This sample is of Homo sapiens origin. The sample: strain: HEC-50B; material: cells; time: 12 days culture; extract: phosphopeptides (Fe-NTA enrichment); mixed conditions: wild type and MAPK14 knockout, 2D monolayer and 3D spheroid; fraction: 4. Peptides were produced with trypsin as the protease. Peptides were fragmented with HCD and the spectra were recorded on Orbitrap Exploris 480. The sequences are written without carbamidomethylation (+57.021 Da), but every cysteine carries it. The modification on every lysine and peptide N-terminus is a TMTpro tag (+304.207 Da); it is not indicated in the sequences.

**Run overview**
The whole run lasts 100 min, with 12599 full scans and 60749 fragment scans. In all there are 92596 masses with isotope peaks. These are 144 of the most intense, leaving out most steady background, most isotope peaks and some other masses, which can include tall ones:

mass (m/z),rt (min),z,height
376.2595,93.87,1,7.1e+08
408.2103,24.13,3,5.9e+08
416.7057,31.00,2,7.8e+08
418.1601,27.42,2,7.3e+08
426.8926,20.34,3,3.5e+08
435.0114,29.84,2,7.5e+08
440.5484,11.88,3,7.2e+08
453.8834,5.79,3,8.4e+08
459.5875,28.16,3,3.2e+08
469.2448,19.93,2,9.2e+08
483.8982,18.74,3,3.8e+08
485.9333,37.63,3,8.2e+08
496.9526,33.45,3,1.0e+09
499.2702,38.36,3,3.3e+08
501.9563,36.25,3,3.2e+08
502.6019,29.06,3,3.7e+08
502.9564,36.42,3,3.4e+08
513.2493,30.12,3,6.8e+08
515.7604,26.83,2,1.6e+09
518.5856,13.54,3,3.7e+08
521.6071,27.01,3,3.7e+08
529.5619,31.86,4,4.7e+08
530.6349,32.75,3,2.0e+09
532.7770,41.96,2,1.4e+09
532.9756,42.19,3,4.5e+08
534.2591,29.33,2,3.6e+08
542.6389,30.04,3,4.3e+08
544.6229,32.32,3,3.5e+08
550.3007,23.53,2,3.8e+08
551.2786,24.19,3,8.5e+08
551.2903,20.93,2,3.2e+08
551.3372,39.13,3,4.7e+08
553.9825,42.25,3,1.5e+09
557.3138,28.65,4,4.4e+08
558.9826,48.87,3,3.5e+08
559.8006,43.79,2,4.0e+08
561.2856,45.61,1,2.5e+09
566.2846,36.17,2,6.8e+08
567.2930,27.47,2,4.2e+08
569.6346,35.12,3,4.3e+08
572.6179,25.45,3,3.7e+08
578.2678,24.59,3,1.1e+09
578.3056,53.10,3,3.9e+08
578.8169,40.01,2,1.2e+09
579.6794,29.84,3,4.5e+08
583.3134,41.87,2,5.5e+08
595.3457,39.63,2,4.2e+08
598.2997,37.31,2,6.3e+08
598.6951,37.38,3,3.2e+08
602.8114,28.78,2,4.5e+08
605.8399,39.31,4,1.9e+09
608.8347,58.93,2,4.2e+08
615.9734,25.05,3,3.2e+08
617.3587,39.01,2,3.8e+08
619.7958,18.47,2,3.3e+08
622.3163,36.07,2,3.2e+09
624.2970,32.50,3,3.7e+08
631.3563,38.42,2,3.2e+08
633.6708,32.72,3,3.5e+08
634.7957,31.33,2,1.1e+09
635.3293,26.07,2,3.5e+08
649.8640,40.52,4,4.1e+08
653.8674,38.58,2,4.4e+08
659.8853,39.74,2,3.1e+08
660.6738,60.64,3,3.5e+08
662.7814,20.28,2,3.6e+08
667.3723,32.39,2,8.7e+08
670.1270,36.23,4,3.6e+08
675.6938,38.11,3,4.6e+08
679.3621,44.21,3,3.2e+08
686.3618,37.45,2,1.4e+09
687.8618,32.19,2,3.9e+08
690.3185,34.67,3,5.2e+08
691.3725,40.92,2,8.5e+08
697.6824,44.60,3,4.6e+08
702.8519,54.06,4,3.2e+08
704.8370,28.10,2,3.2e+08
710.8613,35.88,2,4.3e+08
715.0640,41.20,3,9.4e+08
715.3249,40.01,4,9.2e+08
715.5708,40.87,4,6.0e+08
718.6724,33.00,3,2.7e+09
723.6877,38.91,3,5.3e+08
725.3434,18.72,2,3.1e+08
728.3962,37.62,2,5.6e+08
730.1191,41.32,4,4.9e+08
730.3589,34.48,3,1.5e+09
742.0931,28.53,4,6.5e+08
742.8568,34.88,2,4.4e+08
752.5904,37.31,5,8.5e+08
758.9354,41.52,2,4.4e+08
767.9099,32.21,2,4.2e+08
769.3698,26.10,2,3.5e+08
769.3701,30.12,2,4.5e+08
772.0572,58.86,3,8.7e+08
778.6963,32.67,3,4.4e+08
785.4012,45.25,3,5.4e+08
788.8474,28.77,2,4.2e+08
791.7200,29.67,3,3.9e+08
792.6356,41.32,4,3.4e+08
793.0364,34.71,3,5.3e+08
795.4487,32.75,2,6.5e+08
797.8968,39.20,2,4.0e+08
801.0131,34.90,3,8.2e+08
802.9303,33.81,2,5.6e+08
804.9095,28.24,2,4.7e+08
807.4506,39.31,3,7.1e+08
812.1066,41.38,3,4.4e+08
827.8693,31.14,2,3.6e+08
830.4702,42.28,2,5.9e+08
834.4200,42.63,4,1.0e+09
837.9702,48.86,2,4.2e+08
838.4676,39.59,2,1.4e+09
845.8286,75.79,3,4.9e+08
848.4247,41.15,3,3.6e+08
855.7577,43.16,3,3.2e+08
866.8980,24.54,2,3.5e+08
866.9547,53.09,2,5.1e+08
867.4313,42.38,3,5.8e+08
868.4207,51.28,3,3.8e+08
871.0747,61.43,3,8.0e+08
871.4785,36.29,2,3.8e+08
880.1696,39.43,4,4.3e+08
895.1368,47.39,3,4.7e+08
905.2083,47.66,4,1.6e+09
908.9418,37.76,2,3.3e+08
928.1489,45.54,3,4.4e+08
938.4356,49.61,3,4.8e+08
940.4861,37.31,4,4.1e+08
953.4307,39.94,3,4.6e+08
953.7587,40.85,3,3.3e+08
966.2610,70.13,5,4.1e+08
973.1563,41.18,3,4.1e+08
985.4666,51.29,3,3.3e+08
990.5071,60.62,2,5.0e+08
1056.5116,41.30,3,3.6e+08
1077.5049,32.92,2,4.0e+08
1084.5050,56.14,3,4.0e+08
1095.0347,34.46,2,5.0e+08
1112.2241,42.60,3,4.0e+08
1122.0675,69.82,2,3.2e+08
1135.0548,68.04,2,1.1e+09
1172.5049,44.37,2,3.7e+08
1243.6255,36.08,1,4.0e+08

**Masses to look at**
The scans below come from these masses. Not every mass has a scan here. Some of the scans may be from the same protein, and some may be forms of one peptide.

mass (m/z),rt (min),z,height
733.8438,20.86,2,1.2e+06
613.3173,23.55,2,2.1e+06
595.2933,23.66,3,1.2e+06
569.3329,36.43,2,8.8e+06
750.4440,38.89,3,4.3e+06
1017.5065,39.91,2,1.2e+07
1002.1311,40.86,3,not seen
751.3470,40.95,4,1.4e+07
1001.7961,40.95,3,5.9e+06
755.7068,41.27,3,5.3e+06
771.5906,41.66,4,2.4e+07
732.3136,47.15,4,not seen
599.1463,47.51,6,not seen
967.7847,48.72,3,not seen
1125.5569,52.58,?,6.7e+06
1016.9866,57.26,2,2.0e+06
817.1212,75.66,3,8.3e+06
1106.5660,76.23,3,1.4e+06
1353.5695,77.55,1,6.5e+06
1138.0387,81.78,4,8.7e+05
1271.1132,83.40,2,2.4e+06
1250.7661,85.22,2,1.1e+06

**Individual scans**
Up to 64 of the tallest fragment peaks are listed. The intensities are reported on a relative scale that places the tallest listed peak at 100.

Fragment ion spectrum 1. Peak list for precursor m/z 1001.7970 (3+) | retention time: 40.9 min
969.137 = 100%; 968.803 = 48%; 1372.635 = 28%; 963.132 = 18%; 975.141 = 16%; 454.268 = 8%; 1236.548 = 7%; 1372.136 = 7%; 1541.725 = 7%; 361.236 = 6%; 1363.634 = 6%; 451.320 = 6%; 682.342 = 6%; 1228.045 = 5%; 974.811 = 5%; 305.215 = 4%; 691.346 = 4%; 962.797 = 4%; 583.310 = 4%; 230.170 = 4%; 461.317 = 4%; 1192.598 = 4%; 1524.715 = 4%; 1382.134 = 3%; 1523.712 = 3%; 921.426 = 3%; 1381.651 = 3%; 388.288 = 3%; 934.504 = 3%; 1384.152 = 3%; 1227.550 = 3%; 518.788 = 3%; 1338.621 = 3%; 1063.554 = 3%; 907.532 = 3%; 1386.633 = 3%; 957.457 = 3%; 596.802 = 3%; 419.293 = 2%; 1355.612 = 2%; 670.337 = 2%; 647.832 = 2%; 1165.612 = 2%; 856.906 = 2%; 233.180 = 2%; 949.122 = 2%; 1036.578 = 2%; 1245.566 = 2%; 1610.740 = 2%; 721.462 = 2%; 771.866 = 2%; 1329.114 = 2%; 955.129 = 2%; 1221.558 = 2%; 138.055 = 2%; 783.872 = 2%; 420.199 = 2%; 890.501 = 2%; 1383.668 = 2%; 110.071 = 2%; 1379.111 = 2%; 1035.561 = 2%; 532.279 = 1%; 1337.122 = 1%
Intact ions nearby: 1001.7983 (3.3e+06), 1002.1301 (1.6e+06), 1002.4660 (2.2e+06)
Peak identities:
ion	m/z
y1	451.320
y4	721.462
y4++	361.236
y6	907.532
y6++	454.268
y7	1036.578
y7++	518.788
y8	1165.612
y8++	583.310
y9++	647.832
b1	461.317
b5	934.504
b6	1063.554
b6++	532.279
b7	1192.598
b7++	596.802
b8++	670.337
b10	1541.725
y6-NH3	890.501
y10-H3PO4++	682.342
y13-H3PO4++	856.906
y14-H3PO4++	921.426
b10-H2O	1523.712
b11-H3PO4	1610.740
b19-H3PO4++	1227.550
a6	1035.561
precursor-H3PO4+++	968.803
intact tag	305.215
precursor-H3PO4+++ isotope	969.137
b19-H3PO4++ isotope	1228.045
b10-H2O isotope	1524.715
Peptide call: RIACEEEFSDS[Phospho]EEEGEGGRK at M+1 95%
Source protein: Histone deacetylase 1 (HDAC1, Q13547)

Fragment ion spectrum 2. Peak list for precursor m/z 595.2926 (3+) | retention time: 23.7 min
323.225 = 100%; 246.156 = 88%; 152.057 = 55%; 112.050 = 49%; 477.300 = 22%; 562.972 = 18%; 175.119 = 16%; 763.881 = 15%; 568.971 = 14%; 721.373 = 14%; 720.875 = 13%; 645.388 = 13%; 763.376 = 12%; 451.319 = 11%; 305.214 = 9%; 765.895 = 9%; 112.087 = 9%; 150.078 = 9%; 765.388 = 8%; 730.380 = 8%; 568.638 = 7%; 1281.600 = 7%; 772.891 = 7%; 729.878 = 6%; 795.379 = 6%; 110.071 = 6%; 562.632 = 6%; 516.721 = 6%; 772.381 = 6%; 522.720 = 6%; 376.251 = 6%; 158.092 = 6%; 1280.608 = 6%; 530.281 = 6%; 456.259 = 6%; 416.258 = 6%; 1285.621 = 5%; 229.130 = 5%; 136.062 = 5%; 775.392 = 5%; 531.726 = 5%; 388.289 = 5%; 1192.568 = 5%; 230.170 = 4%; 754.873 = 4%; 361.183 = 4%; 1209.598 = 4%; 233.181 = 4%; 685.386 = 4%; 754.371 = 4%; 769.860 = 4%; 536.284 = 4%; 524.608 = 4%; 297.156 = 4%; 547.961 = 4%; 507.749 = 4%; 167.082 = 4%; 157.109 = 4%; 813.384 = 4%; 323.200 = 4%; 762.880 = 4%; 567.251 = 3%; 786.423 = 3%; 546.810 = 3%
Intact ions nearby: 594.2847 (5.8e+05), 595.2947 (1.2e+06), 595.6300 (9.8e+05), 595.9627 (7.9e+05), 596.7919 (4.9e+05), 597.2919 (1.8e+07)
Peak identities:
ion	m/z
y1	175.119
y2	246.156
y3	361.183
b1	376.251
b2	477.300
b4	645.388
b11++	769.860
y1-H2O	157.109
y1-NH3	158.092
y2-NH3	229.130
y7-NH3	813.384
y11-H3PO4	1209.598
b11-H3PO4++	720.875
precursor-H3PO4+++	562.632
internal-PAQ	297.156
immonium R-NH3	112.087
intact tag	305.214
b11-H3PO4++ isotope	721.373
Peptide call: ATPAQT[Phospho]PRSEDAR 90%; alternatively ATPAQTPRS[Phospho]EDAR 10%
Source protein: DNA replication licensing factor MCM4 (MCM4, P33991)

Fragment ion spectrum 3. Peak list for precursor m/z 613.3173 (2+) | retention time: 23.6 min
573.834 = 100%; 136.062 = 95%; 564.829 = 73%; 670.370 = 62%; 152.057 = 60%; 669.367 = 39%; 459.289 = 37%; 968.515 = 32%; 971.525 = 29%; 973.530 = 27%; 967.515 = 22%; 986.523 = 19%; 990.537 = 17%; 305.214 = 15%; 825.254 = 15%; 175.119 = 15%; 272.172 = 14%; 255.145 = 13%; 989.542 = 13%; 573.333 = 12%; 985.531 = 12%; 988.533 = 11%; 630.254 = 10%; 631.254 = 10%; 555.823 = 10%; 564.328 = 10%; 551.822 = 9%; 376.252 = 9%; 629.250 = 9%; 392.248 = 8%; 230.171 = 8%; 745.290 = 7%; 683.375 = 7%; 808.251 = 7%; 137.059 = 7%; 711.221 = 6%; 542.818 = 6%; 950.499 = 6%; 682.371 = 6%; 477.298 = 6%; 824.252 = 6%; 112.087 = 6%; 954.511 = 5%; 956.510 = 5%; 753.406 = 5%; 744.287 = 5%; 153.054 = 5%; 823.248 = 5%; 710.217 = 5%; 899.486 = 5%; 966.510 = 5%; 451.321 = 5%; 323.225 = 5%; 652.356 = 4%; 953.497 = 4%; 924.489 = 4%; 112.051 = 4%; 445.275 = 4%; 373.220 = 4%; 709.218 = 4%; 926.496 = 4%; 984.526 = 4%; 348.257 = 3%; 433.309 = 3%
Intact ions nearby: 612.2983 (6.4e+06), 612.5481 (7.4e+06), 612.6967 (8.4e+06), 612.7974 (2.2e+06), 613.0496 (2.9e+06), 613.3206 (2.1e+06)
Peak identities:
ion	m/z
y1	175.119
y2	272.172
y3	373.220
y6	669.367
b1	376.252
y2-NH3	255.145
b2-H3PO4	459.289
a1	348.257
precursor-H3PO4++	564.328
immonium R-NH3	112.087
intact tag	305.214
Peptide call: AT[Phospho]PAQTPR 90%
Source protein: DNA replication licensing factor MCM4 (MCM4, P33991)

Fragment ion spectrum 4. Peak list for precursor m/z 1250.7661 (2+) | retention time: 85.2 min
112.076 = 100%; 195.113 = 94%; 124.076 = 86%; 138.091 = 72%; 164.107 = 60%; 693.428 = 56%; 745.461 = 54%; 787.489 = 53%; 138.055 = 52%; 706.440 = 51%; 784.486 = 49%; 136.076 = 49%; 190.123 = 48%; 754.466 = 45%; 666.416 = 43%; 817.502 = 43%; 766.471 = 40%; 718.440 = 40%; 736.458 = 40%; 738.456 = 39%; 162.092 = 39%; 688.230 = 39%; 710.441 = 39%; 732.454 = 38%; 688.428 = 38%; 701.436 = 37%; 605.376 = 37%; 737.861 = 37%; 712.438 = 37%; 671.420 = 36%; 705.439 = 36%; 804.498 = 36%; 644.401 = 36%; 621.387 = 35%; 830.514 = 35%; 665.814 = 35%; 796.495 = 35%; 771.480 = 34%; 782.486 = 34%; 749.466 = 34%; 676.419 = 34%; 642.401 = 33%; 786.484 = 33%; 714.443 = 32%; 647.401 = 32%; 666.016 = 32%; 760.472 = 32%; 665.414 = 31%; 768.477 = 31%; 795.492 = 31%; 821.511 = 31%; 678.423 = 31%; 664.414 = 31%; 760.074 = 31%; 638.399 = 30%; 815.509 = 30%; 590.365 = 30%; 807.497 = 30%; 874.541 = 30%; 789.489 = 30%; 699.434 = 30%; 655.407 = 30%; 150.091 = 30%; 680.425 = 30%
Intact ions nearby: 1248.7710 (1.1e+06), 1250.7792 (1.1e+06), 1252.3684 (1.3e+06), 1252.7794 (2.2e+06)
Peak identities: none
Peptide call: unknown

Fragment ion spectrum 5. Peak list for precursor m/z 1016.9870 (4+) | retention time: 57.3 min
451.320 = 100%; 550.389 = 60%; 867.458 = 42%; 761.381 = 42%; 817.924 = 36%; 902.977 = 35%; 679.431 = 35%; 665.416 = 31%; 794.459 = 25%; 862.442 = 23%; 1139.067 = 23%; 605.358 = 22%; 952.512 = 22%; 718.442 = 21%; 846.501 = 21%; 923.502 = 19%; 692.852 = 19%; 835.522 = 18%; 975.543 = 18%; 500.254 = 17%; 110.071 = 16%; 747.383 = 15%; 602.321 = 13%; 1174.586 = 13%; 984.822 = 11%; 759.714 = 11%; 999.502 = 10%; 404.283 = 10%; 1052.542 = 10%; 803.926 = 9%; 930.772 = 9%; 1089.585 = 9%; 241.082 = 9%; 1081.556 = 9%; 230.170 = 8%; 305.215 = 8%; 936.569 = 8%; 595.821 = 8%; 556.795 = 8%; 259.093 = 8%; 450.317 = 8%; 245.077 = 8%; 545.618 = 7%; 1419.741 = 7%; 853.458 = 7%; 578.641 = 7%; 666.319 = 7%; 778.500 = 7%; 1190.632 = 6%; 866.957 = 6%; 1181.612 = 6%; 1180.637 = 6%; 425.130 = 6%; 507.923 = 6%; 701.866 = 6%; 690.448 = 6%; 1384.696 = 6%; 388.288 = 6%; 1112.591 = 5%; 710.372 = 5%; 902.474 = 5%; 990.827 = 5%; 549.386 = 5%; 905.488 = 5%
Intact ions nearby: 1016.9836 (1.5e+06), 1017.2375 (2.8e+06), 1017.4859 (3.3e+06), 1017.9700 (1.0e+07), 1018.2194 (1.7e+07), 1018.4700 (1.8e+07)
Peak identities:
ion	m/z
y1	451.320
y2	550.389
y3	679.431
y4	778.500
y5	835.522
y6	936.569
y8	1180.637
b1	404.283
b3	605.358
b4	718.442
b5	846.501
b6	975.543
b7	1089.585
b8	1190.632
b10	1419.741
a4	690.448
intact tag	305.215
Peptide call: VSNIQENTQTPTVQEES[Phospho]EEEEVDETGVEVK 55%; alternatively VSNIQENTQTPT[Phospho]VQEESEEEEVDETGVEVK 35%
Source protein: Nascent polypeptide-associated complex subunit alpha, muscle-specific form (NACA, E9PAV3)

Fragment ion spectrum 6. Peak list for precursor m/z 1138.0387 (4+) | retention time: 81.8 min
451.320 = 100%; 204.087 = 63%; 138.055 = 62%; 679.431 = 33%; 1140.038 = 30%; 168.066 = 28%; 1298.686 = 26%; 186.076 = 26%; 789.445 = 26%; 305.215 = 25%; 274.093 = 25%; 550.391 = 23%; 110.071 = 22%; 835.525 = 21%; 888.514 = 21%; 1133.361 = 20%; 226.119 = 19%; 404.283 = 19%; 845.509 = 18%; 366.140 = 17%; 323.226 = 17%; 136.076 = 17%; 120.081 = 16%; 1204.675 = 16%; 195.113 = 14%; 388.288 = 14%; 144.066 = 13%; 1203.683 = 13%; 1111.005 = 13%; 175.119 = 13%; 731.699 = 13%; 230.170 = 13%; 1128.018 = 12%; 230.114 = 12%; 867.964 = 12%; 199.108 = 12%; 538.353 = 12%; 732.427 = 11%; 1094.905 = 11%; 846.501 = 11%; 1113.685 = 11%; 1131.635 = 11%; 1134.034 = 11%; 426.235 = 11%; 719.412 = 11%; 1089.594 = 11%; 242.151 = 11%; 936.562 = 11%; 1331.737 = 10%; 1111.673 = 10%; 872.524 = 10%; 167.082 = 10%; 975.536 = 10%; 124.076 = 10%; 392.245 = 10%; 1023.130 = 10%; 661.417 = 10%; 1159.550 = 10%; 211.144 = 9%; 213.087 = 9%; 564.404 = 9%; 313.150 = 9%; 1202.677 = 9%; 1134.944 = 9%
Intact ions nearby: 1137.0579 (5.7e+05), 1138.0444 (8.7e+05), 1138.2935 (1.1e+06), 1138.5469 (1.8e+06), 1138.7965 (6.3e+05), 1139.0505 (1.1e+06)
Peak identities:
ion	m/z
y1	451.320
y2	550.391
y3	679.431
y5	835.525
y6	936.562
b1	404.283
b5	789.445
b6	888.514
b7	975.536
b8	1089.594
b9	1202.677
y3-H2O	661.417
internal-PTVQ	426.235
intact tag	305.215
b9 isotope	1203.683
Peptide call: VQGEAVSNIQENTQT[Phospho]PTVQEESEEEEVDETGVEVK 45%; alternatively VQGEAVSNIQENTQTPTVQEES[Phospho]EEEEVDETGVEVK 20%; alternatively VQGEAVSNIQENT[Phospho]QTPTVQEESEEEEVDETGVEVK 10%; alternatively VQGEAVSNIQENTQTPT[Phospho]VQEESEEEEVDETGVEVK 10%
Source protein: Nascent polypeptide-associated complex subunit alpha, muscle-specific form (NACA, E9PAV3)

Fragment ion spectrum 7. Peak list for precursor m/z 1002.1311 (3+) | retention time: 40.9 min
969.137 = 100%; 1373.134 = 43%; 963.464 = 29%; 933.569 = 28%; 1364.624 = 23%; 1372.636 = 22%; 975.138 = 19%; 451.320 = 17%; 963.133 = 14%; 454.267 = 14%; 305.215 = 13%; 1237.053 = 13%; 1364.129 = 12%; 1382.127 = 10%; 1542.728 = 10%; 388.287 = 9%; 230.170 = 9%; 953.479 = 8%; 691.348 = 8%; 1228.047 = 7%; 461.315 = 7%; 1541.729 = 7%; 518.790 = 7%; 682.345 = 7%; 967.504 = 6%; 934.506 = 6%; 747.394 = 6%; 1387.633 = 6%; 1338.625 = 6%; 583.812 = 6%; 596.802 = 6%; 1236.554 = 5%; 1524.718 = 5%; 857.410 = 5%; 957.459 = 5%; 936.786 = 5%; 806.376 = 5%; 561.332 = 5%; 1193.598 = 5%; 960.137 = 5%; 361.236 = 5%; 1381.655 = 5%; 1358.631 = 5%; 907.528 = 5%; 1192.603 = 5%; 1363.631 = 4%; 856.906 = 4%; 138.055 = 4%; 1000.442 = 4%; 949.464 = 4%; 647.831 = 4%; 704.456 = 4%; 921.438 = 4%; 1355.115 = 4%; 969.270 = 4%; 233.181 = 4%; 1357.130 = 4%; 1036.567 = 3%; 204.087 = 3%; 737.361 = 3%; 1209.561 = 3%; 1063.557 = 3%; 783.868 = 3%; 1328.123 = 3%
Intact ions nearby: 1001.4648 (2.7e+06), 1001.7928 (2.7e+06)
Peak identities:
ion	m/z
y1	451.320
y4++	361.236
y6	907.528
y6++	454.267
y7	1036.567
y7++	518.790
y9++	647.831
b1	461.315
b5	934.506
b6	1063.557
b7	1192.603
b7++	596.802
b10	1541.729
y10-H3PO4++	682.345
y13-H3PO4++	856.906
y14-H3PO4++	921.438
intact tag	305.215
y13-H3PO4++ isotope	857.410
b7 isotope	1193.598
b10 isotope	1542.728
Peptide call: RIACEEEFSDS[Phospho]EEEGEGGRK at M+2 90%; alternatively RIACEEEFS[Phospho]DSEEEGEGGRK at M+2 5%
Source protein: Histone deacetylase 1 (HDAC1, Q13547)

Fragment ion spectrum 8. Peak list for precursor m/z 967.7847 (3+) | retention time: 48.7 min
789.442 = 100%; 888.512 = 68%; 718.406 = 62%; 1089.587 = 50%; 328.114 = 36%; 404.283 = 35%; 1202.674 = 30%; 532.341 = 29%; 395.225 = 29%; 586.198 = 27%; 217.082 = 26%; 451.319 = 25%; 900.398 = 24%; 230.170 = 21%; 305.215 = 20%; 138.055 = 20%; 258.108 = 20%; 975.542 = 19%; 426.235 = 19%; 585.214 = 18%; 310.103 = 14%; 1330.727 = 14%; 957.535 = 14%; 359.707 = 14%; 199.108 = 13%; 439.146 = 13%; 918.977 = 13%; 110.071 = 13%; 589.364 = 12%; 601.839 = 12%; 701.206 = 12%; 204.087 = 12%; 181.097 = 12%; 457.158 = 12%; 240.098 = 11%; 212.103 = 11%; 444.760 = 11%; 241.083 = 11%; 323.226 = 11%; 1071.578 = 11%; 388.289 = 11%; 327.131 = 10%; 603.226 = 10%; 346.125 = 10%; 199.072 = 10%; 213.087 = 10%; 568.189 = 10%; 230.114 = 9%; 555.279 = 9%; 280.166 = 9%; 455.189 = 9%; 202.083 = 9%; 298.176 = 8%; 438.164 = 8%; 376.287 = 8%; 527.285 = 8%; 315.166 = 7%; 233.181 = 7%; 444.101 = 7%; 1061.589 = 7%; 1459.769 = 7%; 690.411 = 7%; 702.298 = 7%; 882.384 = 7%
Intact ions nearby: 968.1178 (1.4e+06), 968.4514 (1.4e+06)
Peak identities:
ion	m/z
y3	444.101
y5	701.206
b1	404.283
b2	532.341
b3	589.364
b4	718.406
b5	789.442
b6	888.512
b7	975.542
b8	1089.587
b9	1202.674
b10	1330.727
b11	1459.769
y2-H3PO4	217.082
y3-H3PO4	346.125
y5-H3PO4	603.226
y6-H3PO4	702.298
y8-H3PO4	900.398
b7-H2O	957.535
b8-H2O	1071.578
a1	376.287
a4	690.411
a8	1061.589
internal-TP-H2O	181.097
internal-TP	199.108
internal-SN	202.083
internal-TQ-H2O	212.103
internal-TQ	230.114
internal-QE-H2O	240.098
internal-QE	258.108
internal-PTV-H2O	280.166
internal-PTV	298.176
internal-SNI	315.166
internal-PTVQ	426.235
internal-PTVQE	555.279
intact tag	305.215
Peptide call: VQGEAVSNIQENTQTPTVQEES[Phospho]E 98%
Source protein: Nascent polypeptide-associated complex subunit alpha, muscle-specific form (NACA, E9PAV3)

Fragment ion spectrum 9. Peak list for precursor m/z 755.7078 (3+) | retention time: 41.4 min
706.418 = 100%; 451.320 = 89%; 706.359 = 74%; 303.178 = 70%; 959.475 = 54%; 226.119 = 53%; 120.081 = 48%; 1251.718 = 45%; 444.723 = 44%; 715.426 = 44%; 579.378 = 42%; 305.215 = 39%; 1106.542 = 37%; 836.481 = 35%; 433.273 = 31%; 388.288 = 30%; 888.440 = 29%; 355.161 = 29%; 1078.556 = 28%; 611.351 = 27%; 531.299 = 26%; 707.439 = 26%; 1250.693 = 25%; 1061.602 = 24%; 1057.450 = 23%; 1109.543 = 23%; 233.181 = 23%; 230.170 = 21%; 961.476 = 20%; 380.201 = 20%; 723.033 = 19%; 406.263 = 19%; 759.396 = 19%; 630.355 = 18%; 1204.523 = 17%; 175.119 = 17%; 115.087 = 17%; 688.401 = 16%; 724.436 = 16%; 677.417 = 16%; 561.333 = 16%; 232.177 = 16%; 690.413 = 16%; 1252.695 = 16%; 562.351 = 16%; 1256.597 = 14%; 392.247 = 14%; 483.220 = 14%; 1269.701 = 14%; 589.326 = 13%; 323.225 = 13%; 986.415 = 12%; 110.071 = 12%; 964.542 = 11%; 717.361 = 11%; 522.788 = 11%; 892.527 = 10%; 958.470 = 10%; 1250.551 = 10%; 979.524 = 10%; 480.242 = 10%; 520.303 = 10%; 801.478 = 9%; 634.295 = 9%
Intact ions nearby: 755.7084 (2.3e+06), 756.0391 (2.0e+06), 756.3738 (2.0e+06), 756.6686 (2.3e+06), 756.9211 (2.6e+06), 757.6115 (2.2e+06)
Peak identities:
ion	m/z
y1	451.320
y2	579.378
y3	707.439
y4	836.481
y5	964.542
y6++	531.299
b1	433.273
b2	561.333
b5	986.415
b6	1057.450
b7	1204.523
y2-NH3	562.351
y3-NH3	690.413
y6-NH3++	522.788
b3-H3PO4	630.355
b4-H3PO4	759.396
b5-H3PO4	888.440
b6-H3PO4	959.475
b7-H3PO4	1106.542
internal-PQE	355.161
internal-PQEQ	483.220
immonium F	120.081
intact tag	305.215
Peptide call: QQS[Phospho]EEAFPQEQQK 99%
Source protein: D-glucuronyl C5-epimerase (GLCE, O94923)

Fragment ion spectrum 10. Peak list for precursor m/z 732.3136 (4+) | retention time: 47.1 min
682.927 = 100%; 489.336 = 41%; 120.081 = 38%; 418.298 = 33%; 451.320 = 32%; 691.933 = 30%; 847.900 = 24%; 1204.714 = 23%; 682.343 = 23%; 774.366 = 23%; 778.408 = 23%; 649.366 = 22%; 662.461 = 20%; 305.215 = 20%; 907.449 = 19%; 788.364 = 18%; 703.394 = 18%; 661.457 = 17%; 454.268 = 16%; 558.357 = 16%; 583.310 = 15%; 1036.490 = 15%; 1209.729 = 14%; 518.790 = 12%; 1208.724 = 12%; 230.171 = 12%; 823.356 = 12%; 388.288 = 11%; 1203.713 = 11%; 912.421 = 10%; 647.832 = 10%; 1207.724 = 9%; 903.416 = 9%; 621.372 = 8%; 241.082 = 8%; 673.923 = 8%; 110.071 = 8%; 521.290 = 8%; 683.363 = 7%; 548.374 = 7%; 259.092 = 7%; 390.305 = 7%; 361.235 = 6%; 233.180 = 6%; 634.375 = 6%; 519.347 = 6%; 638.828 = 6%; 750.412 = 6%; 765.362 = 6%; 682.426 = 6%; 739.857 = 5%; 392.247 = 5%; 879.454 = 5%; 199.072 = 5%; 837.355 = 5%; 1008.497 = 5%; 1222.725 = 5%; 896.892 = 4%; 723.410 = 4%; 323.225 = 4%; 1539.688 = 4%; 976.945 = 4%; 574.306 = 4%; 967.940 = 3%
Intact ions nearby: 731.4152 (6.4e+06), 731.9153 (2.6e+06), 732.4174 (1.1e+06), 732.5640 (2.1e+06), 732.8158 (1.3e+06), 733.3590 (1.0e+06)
Peak identities:
ion	m/z
y1	451.320
y4++	361.235
y6++	454.268
y7++	518.790
y8++	583.310
y9++	647.832
b1	418.298
b2	489.336
b3	649.366
b4	778.408
b5	907.449
b6	1036.490
y8-H2O++	574.306
y9-H2O++	638.828
y10-H3PO4++	682.343
y11-H3PO4++	739.857
y12-H3PO4++	823.356
y13-H3PO4++	896.892
a1	390.305
a3	621.372
a4	750.412
a5	879.454
a6	1008.497
internal-EE-H2O	241.082
internal-EE	259.092
immonium F	120.081
intact tag	305.215
Peptide call: IACEEEFS[Phospho]DS[Phospho]EEEGEGGRK 99%
Source protein: Histone deacetylase 1 (HDAC1, Q13547)

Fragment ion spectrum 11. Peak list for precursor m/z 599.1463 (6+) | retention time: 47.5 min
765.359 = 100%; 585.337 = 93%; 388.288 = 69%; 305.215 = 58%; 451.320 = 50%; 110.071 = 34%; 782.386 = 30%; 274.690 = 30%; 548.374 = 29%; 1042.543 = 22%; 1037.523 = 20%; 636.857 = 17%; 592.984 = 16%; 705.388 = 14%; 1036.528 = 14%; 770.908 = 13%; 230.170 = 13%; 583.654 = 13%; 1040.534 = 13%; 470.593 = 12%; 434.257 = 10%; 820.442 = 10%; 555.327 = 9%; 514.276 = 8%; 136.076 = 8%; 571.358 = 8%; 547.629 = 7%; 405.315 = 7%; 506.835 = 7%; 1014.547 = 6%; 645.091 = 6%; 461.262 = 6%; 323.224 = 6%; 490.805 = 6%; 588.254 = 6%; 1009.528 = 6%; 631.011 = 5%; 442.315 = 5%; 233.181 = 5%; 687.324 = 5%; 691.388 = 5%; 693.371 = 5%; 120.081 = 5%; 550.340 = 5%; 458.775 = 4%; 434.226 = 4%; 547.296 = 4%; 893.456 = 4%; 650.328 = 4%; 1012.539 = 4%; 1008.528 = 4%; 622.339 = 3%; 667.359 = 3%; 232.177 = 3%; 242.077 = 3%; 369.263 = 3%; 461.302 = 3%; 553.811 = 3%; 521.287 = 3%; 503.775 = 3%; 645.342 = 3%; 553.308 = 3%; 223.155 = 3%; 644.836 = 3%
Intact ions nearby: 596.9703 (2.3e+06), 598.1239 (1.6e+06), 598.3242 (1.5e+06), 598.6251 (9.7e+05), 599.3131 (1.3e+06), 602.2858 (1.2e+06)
Peak identities:
ion	m/z
y1	451.320
y2	548.374
y2++	274.690
y6++	458.775
b1++	369.263
b3++	490.805
b4++	555.327
b5++	636.857
b6++	705.388
b6+++	470.593
b7++	770.908
b7+++	514.276
b8++	820.442
b8+++	547.296
b9+++	592.984
immonium H	110.071
immonium Y	136.076
intact tag	305.215
b8+++ isotope	547.629
Peptide call: KQDEYHMVHLVCTSRT[Phospho]PPSSPK 40%; alternatively KQDEYHMVHLVCTSRTPPSS[Phospho]PK 35%; alternatively KQDEYHMVHLVCTS[Phospho]RTPPSSPK 15%; alternatively KQDEYHMVHLVCT[Phospho]SRTPPSSPK 5%
Source protein: Homocysteine-responsive endoplasmic reticulum-resident ubiquitin-like domain member 2 protein (HERPUD2, Q9BSE4)

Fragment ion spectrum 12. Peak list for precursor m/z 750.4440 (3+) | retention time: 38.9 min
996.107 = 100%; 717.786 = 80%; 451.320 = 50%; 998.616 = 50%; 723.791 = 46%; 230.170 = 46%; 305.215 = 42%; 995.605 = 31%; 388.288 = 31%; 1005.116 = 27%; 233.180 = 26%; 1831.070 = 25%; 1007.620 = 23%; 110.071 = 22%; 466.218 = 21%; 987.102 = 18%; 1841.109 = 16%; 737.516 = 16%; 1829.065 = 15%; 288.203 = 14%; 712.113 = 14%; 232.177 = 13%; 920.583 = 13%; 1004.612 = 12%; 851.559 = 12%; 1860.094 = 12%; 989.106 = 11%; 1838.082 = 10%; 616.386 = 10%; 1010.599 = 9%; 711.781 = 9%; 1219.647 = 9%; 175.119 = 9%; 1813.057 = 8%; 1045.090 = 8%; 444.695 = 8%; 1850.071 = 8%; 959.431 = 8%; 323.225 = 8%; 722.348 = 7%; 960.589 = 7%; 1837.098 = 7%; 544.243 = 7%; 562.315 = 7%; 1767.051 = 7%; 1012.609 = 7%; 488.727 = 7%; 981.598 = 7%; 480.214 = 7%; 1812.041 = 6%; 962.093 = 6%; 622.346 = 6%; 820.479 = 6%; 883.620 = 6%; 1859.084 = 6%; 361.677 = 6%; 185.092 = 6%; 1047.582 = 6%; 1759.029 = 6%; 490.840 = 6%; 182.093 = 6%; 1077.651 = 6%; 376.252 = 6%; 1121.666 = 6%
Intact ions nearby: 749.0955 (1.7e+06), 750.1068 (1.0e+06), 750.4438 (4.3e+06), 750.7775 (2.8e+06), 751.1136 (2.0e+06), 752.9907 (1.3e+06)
Peak identities:
ion	m/z
y1	451.320
y2	883.620
y5++	616.386
b1	737.516
b2	851.559
b3-H3PO4	920.583
b4-H3PO4	1007.620
precursor-H3PO4+++	717.786
intact tag	305.215
Peptide call: KNS[Phospho]SNFKK 90%; alternatively KNSS[Phospho]NFKK 5%
Source protein: Histone deacetylase 1 (HDAC1, Q13547)

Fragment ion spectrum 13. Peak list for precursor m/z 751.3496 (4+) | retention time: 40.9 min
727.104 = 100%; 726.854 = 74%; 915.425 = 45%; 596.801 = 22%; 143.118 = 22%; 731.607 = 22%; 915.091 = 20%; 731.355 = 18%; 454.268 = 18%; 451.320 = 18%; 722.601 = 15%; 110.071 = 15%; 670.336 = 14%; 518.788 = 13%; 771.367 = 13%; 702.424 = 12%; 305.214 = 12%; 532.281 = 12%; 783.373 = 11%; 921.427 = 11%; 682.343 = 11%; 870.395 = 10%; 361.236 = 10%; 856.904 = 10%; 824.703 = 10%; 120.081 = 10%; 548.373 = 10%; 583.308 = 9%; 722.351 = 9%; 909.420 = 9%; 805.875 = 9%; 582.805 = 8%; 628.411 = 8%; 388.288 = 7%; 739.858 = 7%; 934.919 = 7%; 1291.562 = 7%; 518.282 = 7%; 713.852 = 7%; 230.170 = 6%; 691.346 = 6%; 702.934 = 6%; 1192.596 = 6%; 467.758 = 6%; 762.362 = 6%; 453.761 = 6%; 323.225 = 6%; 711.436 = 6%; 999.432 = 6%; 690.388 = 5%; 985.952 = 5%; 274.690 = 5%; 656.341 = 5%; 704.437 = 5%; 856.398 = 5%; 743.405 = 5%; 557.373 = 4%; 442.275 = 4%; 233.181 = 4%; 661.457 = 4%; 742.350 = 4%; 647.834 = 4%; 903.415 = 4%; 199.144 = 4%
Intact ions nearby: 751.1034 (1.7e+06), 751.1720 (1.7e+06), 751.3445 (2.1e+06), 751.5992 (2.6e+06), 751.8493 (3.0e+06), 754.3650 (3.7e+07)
Against scan 10, this peptide measures about 76.14 Da heavier. Shared peaks include scan 10's y1, y4++, y6++, y7++, y8++ and y9++.
Peak identities:
ion	m/z
y1	451.320
y4++	361.236
y6++	454.268
y7++	518.788
y8++	583.308
y9++	647.834
b3++	323.225
b5++	467.758
b6++	532.281
b7	1192.596
b7++	596.801
b8++	670.336
b9++	713.852
b10++	771.367
y4-NH3	704.437
y10-H3PO4++	682.343
y11-H3PO4++	739.858
y12-H3PO4++	783.373
y13-H3PO4++	856.904
y14-H3PO4++	921.427
y15-H3PO4++	985.952
b2-NH3	557.373
b3-NH3	628.411
b10-H2O++	762.362
b11-H3PO4++	805.875
b12-H3PO4++	870.395
b13-H3PO4++	934.919
b14-H3PO4++	999.432
precursor-H3PO4++++	726.854
immonium F	120.081
intact tag	305.214
precursor-H3PO4++++ isotope	727.104
Peptide call: RIACEEEFSDS[Phospho]EEEGEGGRK 98%
Source protein: Histone deacetylase 1 (HDAC1, Q13547)

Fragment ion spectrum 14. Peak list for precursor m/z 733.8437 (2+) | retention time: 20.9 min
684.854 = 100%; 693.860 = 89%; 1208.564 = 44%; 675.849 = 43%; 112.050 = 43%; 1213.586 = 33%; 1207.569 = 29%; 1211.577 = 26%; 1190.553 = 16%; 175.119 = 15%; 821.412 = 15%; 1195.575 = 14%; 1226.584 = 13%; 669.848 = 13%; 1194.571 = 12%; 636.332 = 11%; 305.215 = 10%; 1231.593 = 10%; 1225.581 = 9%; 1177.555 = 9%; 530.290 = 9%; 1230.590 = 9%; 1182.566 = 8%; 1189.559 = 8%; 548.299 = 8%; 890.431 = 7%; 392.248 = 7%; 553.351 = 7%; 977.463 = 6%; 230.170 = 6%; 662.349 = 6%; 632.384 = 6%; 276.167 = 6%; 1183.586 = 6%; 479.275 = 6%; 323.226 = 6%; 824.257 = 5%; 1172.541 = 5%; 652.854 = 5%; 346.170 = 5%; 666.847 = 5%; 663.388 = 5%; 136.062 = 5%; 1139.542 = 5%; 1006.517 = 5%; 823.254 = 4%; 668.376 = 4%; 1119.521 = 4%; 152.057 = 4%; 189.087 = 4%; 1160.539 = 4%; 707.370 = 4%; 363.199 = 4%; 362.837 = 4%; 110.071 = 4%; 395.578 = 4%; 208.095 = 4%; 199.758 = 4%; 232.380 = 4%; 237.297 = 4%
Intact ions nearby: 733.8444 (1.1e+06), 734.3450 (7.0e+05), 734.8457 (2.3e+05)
Peak identities:
ion	m/z
y1	175.119
y2	276.167
y3	363.199
y6	636.332
y7	707.370
y8	821.412
b1	392.248
b2	479.275
y3-NH3	346.170
y9-H3PO4	890.431
y10-H3PO4	977.463
b3-H3PO4	548.299
b4-H3PO4	662.349
b8-H3PO4	1006.517
precursor-H3PO4++	684.854
intact tag	305.215
Peptide call: SSS[Phospho]NASSVSTR 98%
Source protein: Forkhead box protein O4 (FOXO4, P98177)

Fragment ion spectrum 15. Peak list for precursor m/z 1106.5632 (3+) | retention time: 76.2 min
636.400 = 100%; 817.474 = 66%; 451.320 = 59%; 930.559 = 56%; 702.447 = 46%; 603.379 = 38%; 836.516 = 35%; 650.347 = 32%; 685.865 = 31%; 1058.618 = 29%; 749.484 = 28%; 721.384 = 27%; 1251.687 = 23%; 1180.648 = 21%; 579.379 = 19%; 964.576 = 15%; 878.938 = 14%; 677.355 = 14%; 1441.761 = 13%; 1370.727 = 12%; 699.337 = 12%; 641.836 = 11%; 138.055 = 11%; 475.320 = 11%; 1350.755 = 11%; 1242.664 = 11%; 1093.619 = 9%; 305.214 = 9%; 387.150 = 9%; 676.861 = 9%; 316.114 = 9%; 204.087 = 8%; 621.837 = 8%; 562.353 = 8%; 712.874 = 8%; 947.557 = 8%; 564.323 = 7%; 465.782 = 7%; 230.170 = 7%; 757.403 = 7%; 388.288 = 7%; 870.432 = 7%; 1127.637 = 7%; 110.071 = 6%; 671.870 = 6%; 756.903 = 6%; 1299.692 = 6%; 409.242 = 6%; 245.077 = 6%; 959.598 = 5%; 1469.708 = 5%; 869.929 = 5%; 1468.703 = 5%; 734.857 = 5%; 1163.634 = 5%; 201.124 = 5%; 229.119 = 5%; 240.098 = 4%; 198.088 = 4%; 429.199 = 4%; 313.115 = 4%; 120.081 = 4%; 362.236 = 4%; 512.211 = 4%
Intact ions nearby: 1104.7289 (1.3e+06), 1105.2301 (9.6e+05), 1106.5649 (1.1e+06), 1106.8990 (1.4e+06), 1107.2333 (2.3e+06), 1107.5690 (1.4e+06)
Peak identities:
ion	m/z
y1	451.320
y2	579.379
y3	636.400
y4	749.484
y5	836.516
y6	964.576
y7	1093.619
y8	1180.648
y9	1251.687
y10	1350.755
b1	362.236
b2	475.320
b3	603.379
b4	702.447
b5	817.474
b6	930.559
b7	1058.618
b11	1468.703
y2-NH3	562.353
y6-NH3	947.557
y8-NH3	1163.634
b8-H3PO4	1127.637
b9-H3PO4	1242.664
b10-H3PO4	1299.692
b11-H3PO4	1370.727
b12-H3PO4	1441.761
internal-SL	201.124
internal-DL	229.119
internal-ED	245.077
internal-AED	316.114
internal-AAED	387.150
internal-AEDI	429.199
intact tag	305.214
b11 isotope	1469.708
Peptide call: GLQVDLQS[Phospho]DGAAAEDIVASEQSLGQK 99%
Source protein: DNA replication licensing factor MCM4 (MCM4, P33991)

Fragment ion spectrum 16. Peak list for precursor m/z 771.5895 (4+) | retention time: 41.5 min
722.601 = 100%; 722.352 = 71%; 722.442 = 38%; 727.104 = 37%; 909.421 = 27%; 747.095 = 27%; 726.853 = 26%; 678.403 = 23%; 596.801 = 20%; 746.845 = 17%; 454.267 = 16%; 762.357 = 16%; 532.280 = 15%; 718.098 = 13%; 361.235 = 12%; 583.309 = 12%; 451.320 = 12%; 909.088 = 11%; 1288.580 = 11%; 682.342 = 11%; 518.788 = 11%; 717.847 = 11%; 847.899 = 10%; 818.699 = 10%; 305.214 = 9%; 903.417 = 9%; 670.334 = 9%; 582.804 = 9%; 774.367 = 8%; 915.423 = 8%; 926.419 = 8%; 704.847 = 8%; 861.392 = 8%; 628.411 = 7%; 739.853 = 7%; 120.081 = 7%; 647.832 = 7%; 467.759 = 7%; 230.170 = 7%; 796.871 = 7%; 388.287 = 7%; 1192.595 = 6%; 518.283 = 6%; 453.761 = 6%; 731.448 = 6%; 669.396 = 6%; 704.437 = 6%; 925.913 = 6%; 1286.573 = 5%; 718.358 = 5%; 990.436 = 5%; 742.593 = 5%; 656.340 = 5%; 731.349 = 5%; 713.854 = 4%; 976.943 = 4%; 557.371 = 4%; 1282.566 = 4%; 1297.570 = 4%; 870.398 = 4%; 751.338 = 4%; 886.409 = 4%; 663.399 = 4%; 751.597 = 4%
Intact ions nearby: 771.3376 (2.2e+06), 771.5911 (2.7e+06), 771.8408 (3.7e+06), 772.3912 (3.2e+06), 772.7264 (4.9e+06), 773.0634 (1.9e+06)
Peak identities:
ion	m/z
y1	451.320
y4++	361.235
y6++	454.267
y7++	518.788
y8++	583.309
y9++	647.832
b5++	467.759
b6++	532.280
b7	1192.595
b7++	596.801
b8++	670.334
y4-NH3	704.437
y10-H3PO4++	682.342
y11-H3PO4++	739.853
b2-NH3	557.371
b3-NH3	628.411
b9-H3PO4++	704.847
b10-H3PO4++	762.357
precursor-H3PO4++++	746.845
immonium F	120.081
intact tag	305.214
precursor-H3PO4++++ isotope	747.095
Peptide call: RIACEEEFS[Phospho]DS[Phospho]EEEGEGGRK at M+1 99%
Source protein: Histone deacetylase 1 (HDAC1, Q13547)

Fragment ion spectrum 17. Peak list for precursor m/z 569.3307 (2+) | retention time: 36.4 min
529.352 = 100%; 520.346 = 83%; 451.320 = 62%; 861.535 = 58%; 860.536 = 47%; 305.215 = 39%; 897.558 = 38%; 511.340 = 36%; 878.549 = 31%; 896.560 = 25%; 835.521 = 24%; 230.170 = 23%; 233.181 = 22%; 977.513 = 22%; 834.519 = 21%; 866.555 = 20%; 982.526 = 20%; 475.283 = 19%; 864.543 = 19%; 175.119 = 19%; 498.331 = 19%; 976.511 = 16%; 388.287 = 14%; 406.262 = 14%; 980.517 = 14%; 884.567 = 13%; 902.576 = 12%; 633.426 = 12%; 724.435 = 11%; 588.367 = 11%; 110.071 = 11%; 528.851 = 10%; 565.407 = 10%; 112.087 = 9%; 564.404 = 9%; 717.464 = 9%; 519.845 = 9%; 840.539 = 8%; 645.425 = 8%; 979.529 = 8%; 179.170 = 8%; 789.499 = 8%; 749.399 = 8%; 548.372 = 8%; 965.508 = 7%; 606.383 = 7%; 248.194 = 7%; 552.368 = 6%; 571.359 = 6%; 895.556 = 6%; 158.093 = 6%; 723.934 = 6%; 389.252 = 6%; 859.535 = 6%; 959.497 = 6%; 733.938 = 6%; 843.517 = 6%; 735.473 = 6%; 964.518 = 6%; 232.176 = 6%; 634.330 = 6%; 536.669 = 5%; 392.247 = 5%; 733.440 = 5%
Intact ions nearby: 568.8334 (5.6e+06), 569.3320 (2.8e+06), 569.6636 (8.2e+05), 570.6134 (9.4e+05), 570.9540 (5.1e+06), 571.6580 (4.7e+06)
Peak identities: none
Peptide call: none found

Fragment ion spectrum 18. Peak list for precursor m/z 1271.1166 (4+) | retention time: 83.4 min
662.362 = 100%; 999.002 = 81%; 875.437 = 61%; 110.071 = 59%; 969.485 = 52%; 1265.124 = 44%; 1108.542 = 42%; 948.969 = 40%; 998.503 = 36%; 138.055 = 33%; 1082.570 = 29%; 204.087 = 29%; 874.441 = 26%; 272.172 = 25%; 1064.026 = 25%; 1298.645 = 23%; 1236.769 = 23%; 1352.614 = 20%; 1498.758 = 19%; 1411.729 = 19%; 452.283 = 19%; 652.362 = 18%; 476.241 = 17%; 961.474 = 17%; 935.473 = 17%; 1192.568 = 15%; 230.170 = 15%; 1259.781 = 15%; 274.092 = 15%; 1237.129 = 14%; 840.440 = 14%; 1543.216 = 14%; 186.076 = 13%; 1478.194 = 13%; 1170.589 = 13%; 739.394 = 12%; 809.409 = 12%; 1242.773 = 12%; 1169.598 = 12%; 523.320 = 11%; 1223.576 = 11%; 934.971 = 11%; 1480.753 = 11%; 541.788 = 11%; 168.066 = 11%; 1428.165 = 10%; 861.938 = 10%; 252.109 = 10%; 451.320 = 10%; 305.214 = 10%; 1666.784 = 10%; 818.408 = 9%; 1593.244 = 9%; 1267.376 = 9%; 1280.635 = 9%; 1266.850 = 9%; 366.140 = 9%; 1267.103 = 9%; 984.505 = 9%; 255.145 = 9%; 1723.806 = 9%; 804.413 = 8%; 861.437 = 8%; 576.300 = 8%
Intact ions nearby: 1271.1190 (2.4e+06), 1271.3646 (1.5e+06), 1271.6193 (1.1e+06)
Peak identities:
ion	m/z
y2	272.172
y6	662.362
y8	874.441
y9	961.474
y10	1108.542
y11	1223.576
y12	1352.614
y15++	999.002
y18++	1192.568
y22++	1428.165
y24++	1543.216
b1	452.283
b2	523.320
b3	652.362
b4	739.394
b5	840.440
b6	969.485
b7	1082.570
b8	1169.598
b9	1298.645
b10	1411.729
b11	1498.758
b12++	818.408
b13++	875.437
b14++	948.969
b15++	998.503
b16++	1064.026
b18++	1170.589
b23++	1478.194
y2-NH3	255.145
b9-H2O	1280.635
b11-H2O	1480.753
b12-H2O++	809.409
internal-HN	252.109
immonium H	110.071
intact tag	305.214
Peptide call: FAESTEISELSHNFVMVNLEDEEEPKDEDFSPDGGYIPR at M+1 98%
Source protein: Thioredoxin domain-containing protein 12 (TXNDC12, O95881)

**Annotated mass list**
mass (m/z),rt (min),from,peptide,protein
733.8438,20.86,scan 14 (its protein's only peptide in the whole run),SSS[Phospho]NASSVSTR,FOXO4 (rests on one peptide)
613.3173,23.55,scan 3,AT[Phospho]PAQTPR,MCM4
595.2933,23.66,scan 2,ATPAQT[Phospho]PRSEDAR (site uncertain),MCM4
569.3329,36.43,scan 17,unknown,-
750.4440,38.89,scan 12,KNS[Phospho]SNFKK (site uncertain),HDAC1
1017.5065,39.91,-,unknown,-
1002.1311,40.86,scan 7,RIACEEEFSDS[Phospho]EEEGEGGRK at M+2 (site uncertain),HDAC1
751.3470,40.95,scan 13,RIACEEEFSDS[Phospho]EEEGEGGRK,HDAC1
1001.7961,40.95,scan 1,RIACEEEFSDS[Phospho]EEEGEGGRK at M+1,HDAC1
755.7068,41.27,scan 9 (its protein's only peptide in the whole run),QQS[Phospho]EEAFPQEQQK,GLCE (rests on one peptide)
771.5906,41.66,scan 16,RIACEEEFS[Phospho]DS[Phospho]EEEGEGGRK at M+1,HDAC1
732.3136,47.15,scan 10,IACEEEFS[Phospho]DS[Phospho]EEEGEGGRK,HDAC1
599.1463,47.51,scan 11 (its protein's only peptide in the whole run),KQDEYHMVHLVCTSRT[Phospho]PPSSPK (site uncertain),HERPUD2 (rests on one peptide)
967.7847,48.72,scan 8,VQGEAVSNIQENTQTPTVQEES[Phospho]E,NACA
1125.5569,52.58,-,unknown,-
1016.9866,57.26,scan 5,VSNIQENTQTPTVQEES[Phospho]EEEEVDETGVEVK (site uncertain),NACA
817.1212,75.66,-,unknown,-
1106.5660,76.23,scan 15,GLQVDLQS[Phospho]DGAAAEDIVASEQSLGQK,MCM4
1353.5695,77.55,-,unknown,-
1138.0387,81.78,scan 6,VQGEAVSNIQENTQT[Phospho]PTVQEESEEEEVDETGVEVK (site uncertain),NACA
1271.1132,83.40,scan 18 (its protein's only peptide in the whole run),FAESTEISELSHNFVMVNLEDEEEPKDEDFSPDGGYIPR at M+1,TXNDC12 (rests on one peptide)
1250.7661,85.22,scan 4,unknown,-

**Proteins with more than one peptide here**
- Scans 1, 7, 10, 12, 13 and 16: 3 peptides of Histone deacetylase 1 (HDAC1, Q13547). These scans cover residues 413-439 of its 482 residues.
- Scans 2, 3 and 15: 3 peptides of DNA replication licensing factor MCM4 (MCM4, P33991). These scans cover residues 18-30 and 124-149 of its 863 residues.
- Scans 5, 6 and 8: 3 peptides of Nascent polypeptide-associated complex subunit alpha, muscle-specific form (NACA, E9PAV3). These scans cover residues 2008-2042 of its 2078 residues.